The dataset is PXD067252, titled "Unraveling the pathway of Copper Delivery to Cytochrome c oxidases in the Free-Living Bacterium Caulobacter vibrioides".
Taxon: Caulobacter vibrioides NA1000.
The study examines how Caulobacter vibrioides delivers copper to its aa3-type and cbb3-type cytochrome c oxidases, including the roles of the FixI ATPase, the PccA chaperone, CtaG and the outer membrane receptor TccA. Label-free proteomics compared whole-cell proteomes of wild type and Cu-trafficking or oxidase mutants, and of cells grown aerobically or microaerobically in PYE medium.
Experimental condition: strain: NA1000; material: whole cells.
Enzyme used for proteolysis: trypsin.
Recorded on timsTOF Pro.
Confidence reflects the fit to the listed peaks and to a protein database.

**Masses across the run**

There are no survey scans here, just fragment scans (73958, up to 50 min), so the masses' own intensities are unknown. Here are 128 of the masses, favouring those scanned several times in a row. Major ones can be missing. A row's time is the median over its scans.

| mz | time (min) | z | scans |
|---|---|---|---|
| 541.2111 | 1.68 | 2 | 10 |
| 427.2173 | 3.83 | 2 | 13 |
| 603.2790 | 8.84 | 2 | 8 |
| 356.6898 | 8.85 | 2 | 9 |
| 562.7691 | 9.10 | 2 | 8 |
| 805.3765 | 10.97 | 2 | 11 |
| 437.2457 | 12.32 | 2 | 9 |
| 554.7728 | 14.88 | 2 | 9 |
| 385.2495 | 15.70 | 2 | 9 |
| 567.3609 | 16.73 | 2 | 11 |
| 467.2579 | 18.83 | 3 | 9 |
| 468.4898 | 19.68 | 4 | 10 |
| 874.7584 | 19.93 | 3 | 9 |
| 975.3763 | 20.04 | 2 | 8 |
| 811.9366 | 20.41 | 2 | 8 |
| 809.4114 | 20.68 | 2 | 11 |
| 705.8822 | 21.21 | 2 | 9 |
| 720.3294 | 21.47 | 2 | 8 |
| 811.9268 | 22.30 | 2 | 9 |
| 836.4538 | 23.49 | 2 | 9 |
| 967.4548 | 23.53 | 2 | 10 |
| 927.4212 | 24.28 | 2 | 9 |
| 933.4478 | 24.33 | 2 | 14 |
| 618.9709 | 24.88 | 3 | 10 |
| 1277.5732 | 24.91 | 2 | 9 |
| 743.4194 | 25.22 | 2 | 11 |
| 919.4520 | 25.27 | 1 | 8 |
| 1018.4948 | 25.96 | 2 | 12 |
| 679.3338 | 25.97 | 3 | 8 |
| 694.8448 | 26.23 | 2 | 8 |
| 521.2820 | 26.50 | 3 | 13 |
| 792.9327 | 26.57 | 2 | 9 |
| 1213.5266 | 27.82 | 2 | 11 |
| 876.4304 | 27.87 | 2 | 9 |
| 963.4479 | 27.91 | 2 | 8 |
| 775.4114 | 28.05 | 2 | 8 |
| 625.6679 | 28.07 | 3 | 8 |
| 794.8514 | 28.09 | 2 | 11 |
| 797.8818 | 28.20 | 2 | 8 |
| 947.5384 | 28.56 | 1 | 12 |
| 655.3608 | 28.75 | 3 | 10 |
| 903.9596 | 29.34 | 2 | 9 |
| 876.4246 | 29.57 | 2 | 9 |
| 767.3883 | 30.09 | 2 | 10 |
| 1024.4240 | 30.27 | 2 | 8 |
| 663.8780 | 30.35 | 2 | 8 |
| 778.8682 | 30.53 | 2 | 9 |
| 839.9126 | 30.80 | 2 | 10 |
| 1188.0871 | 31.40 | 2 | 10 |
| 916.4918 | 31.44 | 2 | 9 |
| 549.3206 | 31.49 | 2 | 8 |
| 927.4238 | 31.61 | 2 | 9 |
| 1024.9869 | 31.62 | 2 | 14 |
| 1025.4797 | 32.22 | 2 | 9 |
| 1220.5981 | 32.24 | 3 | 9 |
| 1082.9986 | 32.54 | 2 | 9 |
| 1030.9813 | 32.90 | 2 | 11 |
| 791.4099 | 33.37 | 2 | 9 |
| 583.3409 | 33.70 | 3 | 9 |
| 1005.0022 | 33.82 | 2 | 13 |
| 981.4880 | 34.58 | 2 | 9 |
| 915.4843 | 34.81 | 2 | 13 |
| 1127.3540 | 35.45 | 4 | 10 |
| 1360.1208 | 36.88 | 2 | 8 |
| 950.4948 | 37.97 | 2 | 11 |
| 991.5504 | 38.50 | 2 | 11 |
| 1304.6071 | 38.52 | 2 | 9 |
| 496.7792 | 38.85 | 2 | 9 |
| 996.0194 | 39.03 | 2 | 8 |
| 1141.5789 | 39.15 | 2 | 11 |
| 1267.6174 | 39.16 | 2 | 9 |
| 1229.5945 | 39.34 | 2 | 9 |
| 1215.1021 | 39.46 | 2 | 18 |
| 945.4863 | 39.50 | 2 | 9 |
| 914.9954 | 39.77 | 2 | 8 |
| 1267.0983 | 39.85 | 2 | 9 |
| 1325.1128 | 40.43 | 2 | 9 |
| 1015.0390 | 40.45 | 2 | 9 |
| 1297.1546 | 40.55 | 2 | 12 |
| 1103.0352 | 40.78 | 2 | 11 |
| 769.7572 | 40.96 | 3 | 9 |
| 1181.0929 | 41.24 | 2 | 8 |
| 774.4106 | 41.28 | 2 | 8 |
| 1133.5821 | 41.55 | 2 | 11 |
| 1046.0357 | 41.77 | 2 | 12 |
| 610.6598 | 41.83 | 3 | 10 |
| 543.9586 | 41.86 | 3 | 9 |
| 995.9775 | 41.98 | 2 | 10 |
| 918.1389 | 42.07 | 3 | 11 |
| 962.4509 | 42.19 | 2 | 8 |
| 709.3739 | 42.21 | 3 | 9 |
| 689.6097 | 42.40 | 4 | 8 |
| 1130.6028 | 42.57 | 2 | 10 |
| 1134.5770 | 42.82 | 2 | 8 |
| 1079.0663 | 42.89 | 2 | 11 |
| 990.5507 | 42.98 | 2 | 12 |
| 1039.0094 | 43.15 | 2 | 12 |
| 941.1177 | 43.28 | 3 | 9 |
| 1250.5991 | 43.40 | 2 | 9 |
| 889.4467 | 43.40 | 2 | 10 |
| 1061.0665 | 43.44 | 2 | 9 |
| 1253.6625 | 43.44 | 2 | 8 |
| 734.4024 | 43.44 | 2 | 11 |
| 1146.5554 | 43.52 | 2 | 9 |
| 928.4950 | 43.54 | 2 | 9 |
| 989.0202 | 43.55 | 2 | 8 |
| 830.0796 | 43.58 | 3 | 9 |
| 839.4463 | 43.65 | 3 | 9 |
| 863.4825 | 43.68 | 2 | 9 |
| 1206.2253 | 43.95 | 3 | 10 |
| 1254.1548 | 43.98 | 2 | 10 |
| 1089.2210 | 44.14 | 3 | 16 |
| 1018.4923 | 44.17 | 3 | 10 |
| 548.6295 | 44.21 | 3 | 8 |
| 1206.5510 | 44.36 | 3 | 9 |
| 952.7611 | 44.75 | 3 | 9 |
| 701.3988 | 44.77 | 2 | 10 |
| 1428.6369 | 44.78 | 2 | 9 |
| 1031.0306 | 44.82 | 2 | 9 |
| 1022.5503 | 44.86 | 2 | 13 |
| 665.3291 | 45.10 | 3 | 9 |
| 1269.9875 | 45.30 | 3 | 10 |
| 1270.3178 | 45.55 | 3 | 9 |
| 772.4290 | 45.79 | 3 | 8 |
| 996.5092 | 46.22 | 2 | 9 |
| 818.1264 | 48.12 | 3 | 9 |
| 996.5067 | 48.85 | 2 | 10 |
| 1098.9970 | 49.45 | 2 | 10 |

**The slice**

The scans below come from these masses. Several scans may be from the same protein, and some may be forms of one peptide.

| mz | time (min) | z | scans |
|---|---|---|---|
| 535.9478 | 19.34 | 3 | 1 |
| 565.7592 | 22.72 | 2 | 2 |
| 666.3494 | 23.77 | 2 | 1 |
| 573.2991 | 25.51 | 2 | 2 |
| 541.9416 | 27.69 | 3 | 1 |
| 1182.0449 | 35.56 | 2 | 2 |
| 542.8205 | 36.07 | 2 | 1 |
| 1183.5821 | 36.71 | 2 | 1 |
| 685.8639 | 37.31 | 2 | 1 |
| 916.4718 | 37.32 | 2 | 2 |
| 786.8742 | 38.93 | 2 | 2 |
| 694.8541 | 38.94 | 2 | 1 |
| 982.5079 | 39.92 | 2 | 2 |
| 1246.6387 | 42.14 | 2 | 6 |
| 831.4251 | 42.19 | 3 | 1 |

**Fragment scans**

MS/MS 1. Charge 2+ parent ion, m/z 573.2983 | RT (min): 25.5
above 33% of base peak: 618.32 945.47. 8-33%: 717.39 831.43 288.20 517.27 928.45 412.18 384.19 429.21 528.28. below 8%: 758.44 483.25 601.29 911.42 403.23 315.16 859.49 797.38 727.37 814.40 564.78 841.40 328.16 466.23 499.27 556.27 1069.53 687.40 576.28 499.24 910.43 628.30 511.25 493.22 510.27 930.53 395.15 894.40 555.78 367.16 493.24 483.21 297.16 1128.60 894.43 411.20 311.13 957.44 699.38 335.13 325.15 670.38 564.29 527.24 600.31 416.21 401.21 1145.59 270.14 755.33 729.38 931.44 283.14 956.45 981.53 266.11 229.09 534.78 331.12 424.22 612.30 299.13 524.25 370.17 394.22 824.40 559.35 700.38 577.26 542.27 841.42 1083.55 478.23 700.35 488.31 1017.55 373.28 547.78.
Interpretation: SLNNVTNDIR
Reliability: very strong
Fragment assignments:
618.32 → y_5
945.47 → y_8
717.39 → y_6
831.43 → y_7
288.20 → y_2
517.27 → y_4
928.45 → y_8-NH3
412.18 → b_4-NH3
429.21 → b_4
528.28 → b_5
601.29 → y_5-NH3
403.23 → y_3
315.16 → b_3
814.40 → y_7-NH3
564.78 → parent-NH3++
328.16 → internal NNV
511.25 → b_5-NH3
510.27 → b_5-H2O
297.16 → b_3-H2O
411.20 → b_4-H2O
699.38 → y_6-H2O
564.29 → parent-H2O++
600.31 → y_5-H2O
416.21 → y_7++
401.21 → a_4
1145.59 → parent
331.12 → internal TND
612.30 → b_6-NH3

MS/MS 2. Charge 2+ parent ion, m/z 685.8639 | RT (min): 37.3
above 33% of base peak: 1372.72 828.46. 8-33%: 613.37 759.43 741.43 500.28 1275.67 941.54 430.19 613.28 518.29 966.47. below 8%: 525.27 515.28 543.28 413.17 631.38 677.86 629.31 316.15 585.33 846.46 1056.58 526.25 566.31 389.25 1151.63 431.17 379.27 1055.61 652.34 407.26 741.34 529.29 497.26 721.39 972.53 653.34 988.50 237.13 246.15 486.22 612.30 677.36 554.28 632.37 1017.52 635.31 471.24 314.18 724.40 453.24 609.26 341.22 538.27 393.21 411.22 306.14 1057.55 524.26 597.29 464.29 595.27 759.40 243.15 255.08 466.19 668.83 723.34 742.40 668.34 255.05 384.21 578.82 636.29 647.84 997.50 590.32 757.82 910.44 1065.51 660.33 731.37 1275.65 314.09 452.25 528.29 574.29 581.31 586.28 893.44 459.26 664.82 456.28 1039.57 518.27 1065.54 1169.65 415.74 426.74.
Interpretation: SDLNLSQIE[Dehydrated]TIR
Reliability: weak
Also possible: SDLNLS[Dehydrated]QIETIR - very weak; SDLNLSQIET[Dehydrated]IR - very weak
The site of the modification is ambiguous.
Fragment assignments (top candidate):
828.46 → y_7
613.37 → y_5
741.43 → y_6
500.28 → y_4
941.54 → y_8
430.19 → b_4
613.28 → b_6-NH3
525.27 → b_5-H2O
515.28 → a_5
543.28 → b_5
413.17 → b_4-NH3
316.15 → b_3
526.25 → b_5-NH3
389.25 → y_3
1151.63 → y_10-NH3
741.34 → b_7-NH3
612.30 → b_6-H2O
677.36 → parent-NH3++
724.40 → y_6-NH3
341.22 → internal LNL
1065.51 → b_10-H2O
528.29 → y_9++

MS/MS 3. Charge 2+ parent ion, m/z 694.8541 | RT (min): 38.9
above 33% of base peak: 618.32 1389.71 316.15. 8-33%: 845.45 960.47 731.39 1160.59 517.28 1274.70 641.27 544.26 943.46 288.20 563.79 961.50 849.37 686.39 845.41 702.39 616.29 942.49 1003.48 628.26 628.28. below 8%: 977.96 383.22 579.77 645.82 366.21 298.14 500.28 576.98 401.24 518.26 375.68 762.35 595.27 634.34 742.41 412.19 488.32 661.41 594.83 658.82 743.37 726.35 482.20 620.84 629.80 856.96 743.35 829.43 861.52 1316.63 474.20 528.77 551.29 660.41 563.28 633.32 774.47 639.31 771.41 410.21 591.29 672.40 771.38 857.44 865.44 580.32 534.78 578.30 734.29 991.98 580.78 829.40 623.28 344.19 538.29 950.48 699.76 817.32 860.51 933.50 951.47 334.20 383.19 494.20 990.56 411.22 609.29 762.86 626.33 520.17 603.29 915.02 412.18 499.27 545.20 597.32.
Interpretation: IDSLDNITNDLR
Reliability: very strong
Fragment assignments:
618.32 → y_5
316.15 → b_3
845.45 → y_7
960.47 → y_8
731.39 → y_6
1160.59 → y_10
641.27 → b_6-NH3
544.26 → b_5
943.46 → y_8-NH3
288.20 → y_2
366.21 → y_6++
298.14 → b_3-H2O
629.80 → y_11-NH3++
528.77 → y_9-NH3++
771.38 → b_7
411.22 → b_4-H2O
499.27 → y_4-H2O

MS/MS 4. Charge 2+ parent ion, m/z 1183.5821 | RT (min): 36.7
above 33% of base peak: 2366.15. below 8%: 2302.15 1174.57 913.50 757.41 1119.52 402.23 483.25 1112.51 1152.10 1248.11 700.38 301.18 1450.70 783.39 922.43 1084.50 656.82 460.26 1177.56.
Interpretation: TATGVAATQDGM[Oxidation]VAYGVGGALFHR
Reliability: weak
Fragment assignments:
2366.15 → parent
1174.57 → parent-H2O++
913.50 → y_9
757.41 → y_7
483.25 → b_6-H2O
700.38 → y_6
1450.70 → y_14
783.39 → y_15++

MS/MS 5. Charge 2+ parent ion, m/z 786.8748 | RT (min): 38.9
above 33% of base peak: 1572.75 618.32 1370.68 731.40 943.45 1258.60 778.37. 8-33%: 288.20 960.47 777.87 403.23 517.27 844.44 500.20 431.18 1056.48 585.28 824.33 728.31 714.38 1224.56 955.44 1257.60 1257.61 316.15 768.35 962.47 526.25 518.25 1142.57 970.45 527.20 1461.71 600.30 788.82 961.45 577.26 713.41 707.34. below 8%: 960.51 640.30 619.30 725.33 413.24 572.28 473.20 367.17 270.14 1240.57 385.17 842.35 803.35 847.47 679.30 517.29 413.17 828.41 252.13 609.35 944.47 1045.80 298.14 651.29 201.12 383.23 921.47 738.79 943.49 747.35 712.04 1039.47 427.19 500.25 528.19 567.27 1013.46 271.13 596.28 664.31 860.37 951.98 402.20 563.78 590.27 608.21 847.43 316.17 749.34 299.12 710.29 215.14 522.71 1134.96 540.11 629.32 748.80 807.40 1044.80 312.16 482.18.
Compared with scan 3, this peptide measures about 184.04 Da heavier. Recurring here: that scan's y_2, y_5, y_6 and y_8. Moved by the same mass: scan 3's b_3 to 500.20 (b_5 here), b_5 to 728.31 (b_7 here), b_7 to 955.44 (b_9 here).
Interpretation: SDIDS[Dehydrated]LDNITNDLR
Reliability: strong
Fragment assignments:
1572.75 → parent
618.32 → y_5
1370.68 → y_12
731.40 → y_6
943.45 → y_8-NH3
778.37 → parent-NH3++
288.20 → y_2
960.47 → y_8
777.87 → parent-H2O++
403.23 → y_3
517.27 → y_4
500.20 → b_5
431.18 → b_4
1056.48 → b_10
824.33 → b_8-H2O
728.31 → b_7
714.38 → y_6-NH3
955.44 → b_9
1257.61 → y_11
316.15 → b_3
1142.57 → y_10
600.30 → y_5-H2O
713.41 → y_6-H2O
1240.57 → y_11-NH3
842.35 → b_8
413.17 → b_4-H2O
828.41 → y_7-NH3
298.14 → b_3-H2O
1039.47 → b_10-NH3
500.25 → y_4-NH3
710.29 → b_7-H2O
215.14 → internal IT
629.32 → y_11++
482.18 → b_5-H2O

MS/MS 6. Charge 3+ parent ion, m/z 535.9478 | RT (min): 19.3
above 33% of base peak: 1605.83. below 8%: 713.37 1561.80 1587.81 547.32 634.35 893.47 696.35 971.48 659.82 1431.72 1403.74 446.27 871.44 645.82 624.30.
Interpretation: GRDRLDSATSTSALR
Reliability: very strong
Fragment assignments:
1605.83 → parent
713.37 → b_6
547.32 → y_5
634.35 → y_6
893.47 → y_9
696.35 → b_6-NH3
659.82 → b_13++
1431.72 → b_14
446.27 → y_4
871.44 → b_8
624.30 → b_12++

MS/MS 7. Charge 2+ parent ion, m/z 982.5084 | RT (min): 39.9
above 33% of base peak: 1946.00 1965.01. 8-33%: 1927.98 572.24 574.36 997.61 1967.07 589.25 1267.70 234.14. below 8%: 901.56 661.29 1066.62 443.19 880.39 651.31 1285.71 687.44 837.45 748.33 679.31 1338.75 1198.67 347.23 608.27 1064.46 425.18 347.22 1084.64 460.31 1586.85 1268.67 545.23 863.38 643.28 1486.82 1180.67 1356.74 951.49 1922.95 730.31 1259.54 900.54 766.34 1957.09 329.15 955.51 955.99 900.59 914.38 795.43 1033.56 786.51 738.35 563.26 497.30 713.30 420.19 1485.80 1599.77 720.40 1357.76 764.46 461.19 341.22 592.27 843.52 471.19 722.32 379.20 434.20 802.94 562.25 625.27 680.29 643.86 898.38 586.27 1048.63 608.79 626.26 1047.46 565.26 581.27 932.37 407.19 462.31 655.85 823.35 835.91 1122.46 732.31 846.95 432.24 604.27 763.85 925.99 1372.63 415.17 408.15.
Interpretation: GGSASTFASNSPGGVINLISK
Reliability: weak
Also possible: GGSASTFASNSPGGVINLLSK - weak
Leucine and isoleucine cannot be told apart here.
Fragment assignments (top candidate):
574.36 → y_5
997.61 → y_10
1267.70 → y_13-H2O
234.14 → y_2
661.29 → b_8-H2O
1066.62 → y_11-H2O
443.19 → b_6-H2O
880.39 → b_10
651.31 → a_8
1285.71 → y_13
687.44 → y_6
837.45 → y_17-H2O++
748.33 → b_9-H2O
679.31 → b_8
1338.75 → y_14-H2O
1198.67 → y_12
347.23 → y_3
608.27 → b_7
1064.46 → b_12
1084.64 → y_11
460.31 → y_4
1586.85 → y_16-H2O
1268.67 → y_13-NH3
1486.82 → y_15-H2O iso1
1180.67 → y_12-H2O
1356.74 → y_14
900.54 → y_9
766.34 → b_9
786.51 → y_7
738.35 → a_9
420.19 → internal FASN
1485.80 → y_15-H2O
1599.77 → b_18-H2O
461.19 → b_6
843.52 → y_8
802.94 → y_16++
407.19 → internal ASTF
1372.63 → b_16-H2O

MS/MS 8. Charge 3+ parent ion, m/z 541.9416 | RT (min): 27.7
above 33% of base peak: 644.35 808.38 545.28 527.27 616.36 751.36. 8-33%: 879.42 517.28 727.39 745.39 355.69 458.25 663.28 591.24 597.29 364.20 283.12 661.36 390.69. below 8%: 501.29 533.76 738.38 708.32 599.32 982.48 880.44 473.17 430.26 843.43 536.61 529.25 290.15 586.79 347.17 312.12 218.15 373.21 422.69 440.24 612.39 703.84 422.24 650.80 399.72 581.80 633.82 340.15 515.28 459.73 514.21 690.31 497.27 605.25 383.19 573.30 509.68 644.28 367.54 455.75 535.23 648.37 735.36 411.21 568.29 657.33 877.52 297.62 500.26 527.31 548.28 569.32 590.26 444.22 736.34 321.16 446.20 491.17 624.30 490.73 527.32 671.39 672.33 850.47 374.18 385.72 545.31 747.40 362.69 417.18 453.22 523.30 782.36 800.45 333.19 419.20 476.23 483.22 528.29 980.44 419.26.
Interpretation: RGPFSVTAGAT[Dehydrated]YTDAK
Reliability: strong
Fragment assignments:
644.35 → b_6
808.38 → y_8
545.28 → b_5
527.27 → b_5-H2O
616.36 → a_6
751.36 → y_7
879.42 → y_9
517.28 → a_5
727.39 → b_7-H2O
745.39 → b_7
458.25 → b_4
597.29 → y_5
364.20 → b_7-H2O++
430.26 → a_4
586.79 → b_12-H2O++
218.15 → y_2
373.21 → b_7++
440.24 → b_4-H2O
703.84 → b_14++
399.72 → b_8-H2O++
657.33 → y_13++
490.73 → y_10++

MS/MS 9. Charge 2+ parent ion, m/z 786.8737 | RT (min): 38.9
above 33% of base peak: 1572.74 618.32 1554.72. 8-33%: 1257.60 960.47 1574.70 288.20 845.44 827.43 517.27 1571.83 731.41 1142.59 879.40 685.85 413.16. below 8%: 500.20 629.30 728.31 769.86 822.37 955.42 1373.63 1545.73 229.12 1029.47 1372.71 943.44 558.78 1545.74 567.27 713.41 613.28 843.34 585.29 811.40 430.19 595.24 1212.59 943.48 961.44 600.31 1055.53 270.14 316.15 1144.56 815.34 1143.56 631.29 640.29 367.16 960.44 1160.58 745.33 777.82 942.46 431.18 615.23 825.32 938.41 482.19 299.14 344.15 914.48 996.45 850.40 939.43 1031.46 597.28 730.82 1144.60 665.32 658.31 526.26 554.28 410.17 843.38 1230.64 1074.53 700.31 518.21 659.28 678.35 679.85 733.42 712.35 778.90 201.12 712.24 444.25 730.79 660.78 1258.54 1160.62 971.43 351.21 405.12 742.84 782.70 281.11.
Interpretation: SDID[Dehydrated]SLDNITNDLR
Reliability: weak
Also possible: SDIDS[Dehydrated]LDNITNDLR - very weak
The site of the modification is ambiguous.
Fragment assignments (top candidate):
1572.74 → parent
618.32 → y_5
1257.60 → y_11
960.47 → y_8
288.20 → y_2
845.44 → y_7
827.43 → y_7-H2O
517.27 → y_4
731.41 → y_6
1142.59 → y_10-H2O
685.85 → y_12++
413.16 → b_4
500.20 → b_5
629.30 → y_11++
728.31 → b_7
955.42 → b_9
229.12 → internal DI
943.44 → y_8-NH3
613.28 → b_6
585.29 → a_6
600.31 → y_5-H2O
1055.53 → y_9-H2O
316.15 → b_3
1144.56 → y_10-NH3 iso1
1143.56 → y_10-NH3
1160.58 → y_10
942.46 → y_8-H2O
825.32 → b_8-NH3
938.41 → b_9-NH3
482.19 → b_5-H2O
700.31 → a_7
201.12 → internal SL

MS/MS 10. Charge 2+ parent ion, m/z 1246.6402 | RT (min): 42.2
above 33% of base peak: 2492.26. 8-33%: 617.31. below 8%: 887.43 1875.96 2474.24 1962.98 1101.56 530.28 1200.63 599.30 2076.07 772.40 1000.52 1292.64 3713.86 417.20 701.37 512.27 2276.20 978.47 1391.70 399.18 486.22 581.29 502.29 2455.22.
Interpretation: TDSLLSPYTSNIVTLDANNNIAR
Reliability: very strong
Fragment assignments:
2492.26 → parent
617.31 → b_6
887.43 → y_8
1875.96 → y_17
1962.98 → y_18
1101.56 → y_10
530.28 → b_5
1200.63 → y_11
599.30 → b_6-H2O
2076.07 → y_19
772.40 → y_7
1000.52 → y_9
1292.64 → b_12
417.20 → b_4
701.37 → y_6
512.27 → b_5-H2O
2276.20 → y_21
978.47 → b_9
1391.70 → b_13
399.18 → b_4-H2O
502.29 → a_5

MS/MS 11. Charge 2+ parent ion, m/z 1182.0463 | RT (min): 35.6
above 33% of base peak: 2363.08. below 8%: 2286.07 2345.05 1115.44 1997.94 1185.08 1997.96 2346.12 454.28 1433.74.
Interpretation: SYDMNYGVNAPYASVNYHIGK
Reliability: weak
Fragment assignments:
2363.08 → parent
1115.44 → b_10
1997.96 → y_18
454.28 → y_4
1433.74 → y_13

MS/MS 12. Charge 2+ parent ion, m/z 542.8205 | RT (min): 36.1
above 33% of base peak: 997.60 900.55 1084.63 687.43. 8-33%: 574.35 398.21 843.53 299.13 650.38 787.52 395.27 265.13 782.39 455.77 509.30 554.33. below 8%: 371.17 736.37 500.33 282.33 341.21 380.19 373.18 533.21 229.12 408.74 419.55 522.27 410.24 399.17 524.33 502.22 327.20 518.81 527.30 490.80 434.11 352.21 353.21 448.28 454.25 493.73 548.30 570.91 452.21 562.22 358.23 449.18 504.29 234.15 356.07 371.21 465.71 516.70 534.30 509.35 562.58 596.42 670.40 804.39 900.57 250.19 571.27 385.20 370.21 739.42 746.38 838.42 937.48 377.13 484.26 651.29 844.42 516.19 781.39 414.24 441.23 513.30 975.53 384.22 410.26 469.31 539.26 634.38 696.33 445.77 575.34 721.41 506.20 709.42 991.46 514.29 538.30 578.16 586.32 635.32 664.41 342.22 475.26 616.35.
Interpretation: SPGGVINLISK
Reliability: weak
Also possible: SPGGVINLLSK - weak
Leucine and isoleucine cannot be told apart here.
Fragment assignments (top candidate):
997.60 → y_10
900.55 → y_9
1084.63 → parent
687.43 → y_6
574.35 → y_5
398.21 → b_5
843.53 → y_8
299.13 → b_4
380.19 → b_5-H2O
327.20 → internal VIN
490.80 → y_10-NH3++
234.15 → y_2
534.30 → parent-NH3++
538.30 → internal PGGVIN

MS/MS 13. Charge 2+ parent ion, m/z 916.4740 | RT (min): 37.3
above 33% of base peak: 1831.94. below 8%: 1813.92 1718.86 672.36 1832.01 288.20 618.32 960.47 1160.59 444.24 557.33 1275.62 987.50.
Compared with scan 3, the neutral mass is about 443.24 Da heavier. Shared peaks include that scan's y_2, y_5, y_8 and y_10. Moved by the same mass: that scan's b_5 to 987.50 (b_9 here).
Interpretation: IKSDIDSLDNITNDLR
Reliability: strong
Fragment assignments:
1831.94 → parent
1718.86 → y_15
672.36 → b_6
288.20 → y_2
618.32 → y_5
960.47 → y_8
1160.59 → y_10
444.24 → b_4
557.33 → b_5
1275.62 → y_11
987.50 → b_9

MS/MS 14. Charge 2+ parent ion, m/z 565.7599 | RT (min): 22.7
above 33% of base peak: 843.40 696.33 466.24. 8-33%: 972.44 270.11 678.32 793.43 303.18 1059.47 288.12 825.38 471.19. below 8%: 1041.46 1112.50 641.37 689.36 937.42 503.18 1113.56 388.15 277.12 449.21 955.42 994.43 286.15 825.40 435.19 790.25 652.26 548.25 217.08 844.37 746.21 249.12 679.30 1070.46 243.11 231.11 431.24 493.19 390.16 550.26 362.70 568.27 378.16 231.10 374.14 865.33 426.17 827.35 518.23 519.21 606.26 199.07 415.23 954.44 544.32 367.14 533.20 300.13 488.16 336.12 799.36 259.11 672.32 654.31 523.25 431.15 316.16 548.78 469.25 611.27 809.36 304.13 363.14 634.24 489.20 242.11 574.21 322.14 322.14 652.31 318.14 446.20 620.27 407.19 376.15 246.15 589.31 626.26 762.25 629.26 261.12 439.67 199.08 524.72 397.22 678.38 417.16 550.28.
Interpretation: ASEFETYGAR
Reliability: very strong
Fragment assignments:
843.40 → y_7
696.33 → y_6
466.24 → y_4
972.44 → y_8
270.11 → b_3-H2O
678.32 → y_6-H2O
303.18 → y_3
1059.47 → y_9
288.12 → b_3
1041.46 → y_9-H2O
277.12 → internal EF
449.21 → y_4-NH3
955.42 → y_8-NH3
286.15 → y_3-NH3
825.40 → y_7-H2O
435.19 → b_4
217.08 → internal SE
249.12 → internal EF-CO
679.30 → y_6-NH3
493.19 → internal SEFE
550.26 → y_5-NH3
378.16 → internal FET
231.10 → internal ET
199.07 → internal SE-H2O
954.44 → y_8-H2O
259.11 → internal EF-H2O
407.19 → a_4
246.15 → y_2

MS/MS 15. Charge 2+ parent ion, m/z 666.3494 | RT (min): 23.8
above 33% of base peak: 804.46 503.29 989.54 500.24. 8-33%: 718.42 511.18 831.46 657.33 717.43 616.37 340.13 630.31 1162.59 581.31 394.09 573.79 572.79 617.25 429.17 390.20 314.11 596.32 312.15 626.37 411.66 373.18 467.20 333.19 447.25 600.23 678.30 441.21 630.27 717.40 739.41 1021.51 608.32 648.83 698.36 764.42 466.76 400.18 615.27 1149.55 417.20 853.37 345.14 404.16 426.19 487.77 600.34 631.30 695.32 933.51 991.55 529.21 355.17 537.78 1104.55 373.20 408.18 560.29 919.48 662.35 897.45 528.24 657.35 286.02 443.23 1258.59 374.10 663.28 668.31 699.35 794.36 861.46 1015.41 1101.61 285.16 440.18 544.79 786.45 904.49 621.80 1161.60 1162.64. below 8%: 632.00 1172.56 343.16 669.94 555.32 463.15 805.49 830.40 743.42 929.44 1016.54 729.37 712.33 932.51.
Interpretation: VAGDGQSTLINTR
Reliability: very strong
Fragment assignments:
804.46 → y_7
503.29 → y_4
989.54 → y_9
500.24 → a_6
717.43 → y_6
616.37 → y_5
572.79 → y_11-NH3++
373.18 → y_3-NH3
466.76 → y_8++
400.18 → b_5
615.27 → b_7
1104.55 → y_10
528.24 → b_6
657.35 → parent-H2O++
786.45 → y_7-H2O
1161.60 → y_11
343.16 → b_4
932.51 → y_8

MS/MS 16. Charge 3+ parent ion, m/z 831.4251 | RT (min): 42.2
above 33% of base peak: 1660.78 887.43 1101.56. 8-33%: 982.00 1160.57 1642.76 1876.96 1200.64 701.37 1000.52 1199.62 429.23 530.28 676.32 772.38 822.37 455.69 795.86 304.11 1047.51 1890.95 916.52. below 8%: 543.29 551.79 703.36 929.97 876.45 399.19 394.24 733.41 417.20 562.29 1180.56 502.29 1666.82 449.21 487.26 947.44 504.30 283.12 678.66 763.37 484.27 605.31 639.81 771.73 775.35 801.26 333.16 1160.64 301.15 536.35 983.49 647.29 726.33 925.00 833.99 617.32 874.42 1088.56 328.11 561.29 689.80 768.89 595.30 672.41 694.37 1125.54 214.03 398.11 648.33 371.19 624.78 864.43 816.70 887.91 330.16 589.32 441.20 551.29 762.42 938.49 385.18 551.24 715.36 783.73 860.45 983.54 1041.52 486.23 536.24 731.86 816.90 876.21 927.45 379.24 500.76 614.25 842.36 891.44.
The same neutral mass as scan 10, in a different charge state and at about the same time. Recurring here: scan 10's b_4, b_5, b_6, y_6, y_8, y_9, y_10 and y_11.
Interpretation: TDSLLSPYTSNIVTLDANNNIAR
Reliability: strong
Fragment assignments:
887.43 → y_8
1101.56 → y_10
982.00 → y_18++
1200.64 → y_11
701.37 → y_6
1000.52 → y_9
429.23 → internal DSLL
530.28 → b_5
304.11 → b_3
1047.51 → b_10-H2O
929.97 → y_17-NH3++
399.19 → b_4-H2O
417.20 → b_4
502.29 → a_5
983.49 → y_9-NH3
617.32 → b_6
589.32 → a_6
551.29 → y_10++
938.49 → y_17++
500.76 → y_9++

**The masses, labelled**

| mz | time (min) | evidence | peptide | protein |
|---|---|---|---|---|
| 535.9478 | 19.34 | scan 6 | GRDRLDSATSTSALR | TonB-dependent receptor (A0A0H3CB68) |
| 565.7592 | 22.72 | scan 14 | ASEFETYGAR | TonB-dependent receptor (A0A0H3CB68) |
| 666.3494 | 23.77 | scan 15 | VAGDGQSTLINTR | a variant or close relative of TonB-dependent receptor (A0A0H3CB68) |
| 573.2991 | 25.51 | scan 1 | SLNNVTNDIR | a variant or close relative of TonB-dependent receptor (A0A0H3CB68) |
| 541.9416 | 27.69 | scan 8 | RGPFSVTAGAT[Dehydrated]YTDAK | a variant or close relative of TonB-dependent receptor (A0A0H3CB68) |
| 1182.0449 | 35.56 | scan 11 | SYDMNYGVNAPYASVNYHIGK (uncertain) | a variant or close relative of TonB-dependent receptor (A0A0H3CB68), if the peptide is right |
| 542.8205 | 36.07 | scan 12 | SPGGVINLISK (I or L uncertain) | TonB-dependent receptor (A0A0H3CB68) |
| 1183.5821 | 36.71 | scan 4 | TATGVAATQDGM[Oxidation]VAYGVGGALFHR (uncertain) | TonB-dependent receptor (A0A0H3CB68), if the peptide is right |
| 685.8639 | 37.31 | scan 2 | SDLNLSQIE[Dehydrated]TIR (uncertain) | TonB-dependent receptor (A0A0H3CB68), if the peptide is right |
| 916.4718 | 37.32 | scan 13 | IKSDIDSLDNITNDLR | TonB-dependent receptor (A0A0H3CB68) |
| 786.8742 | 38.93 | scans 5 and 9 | SDIDS[Dehydrated]LDNITNDLR | TonB-dependent receptor (A0A0H3CB68) |
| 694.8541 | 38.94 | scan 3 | IDSLDNITNDLR | TonB-dependent receptor (A0A0H3CB68) |
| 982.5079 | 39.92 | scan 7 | GGSASTFASNSPGGVINLISK (I or L uncertain) | TonB-dependent receptor (A0A0H3CB68) |
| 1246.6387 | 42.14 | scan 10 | TDSLLSPYTSNIVTLDANNNIAR | TonB-dependent receptor (A0A0H3CB68) |
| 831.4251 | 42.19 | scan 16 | TDSLLSPYTSNIVTLDANNNIAR | TonB-dependent receptor (A0A0H3CB68) |

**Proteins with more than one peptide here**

- Scans 1, 3, 5, 6, 7, 8, 10, 12, 13, 14, 15 and 16: 11 peptides of TonB-dependent receptor (CCNA_03248, A0A0H3CB68) or of its close relatives. Scans 2, 4, 9 and 11 may belong here too.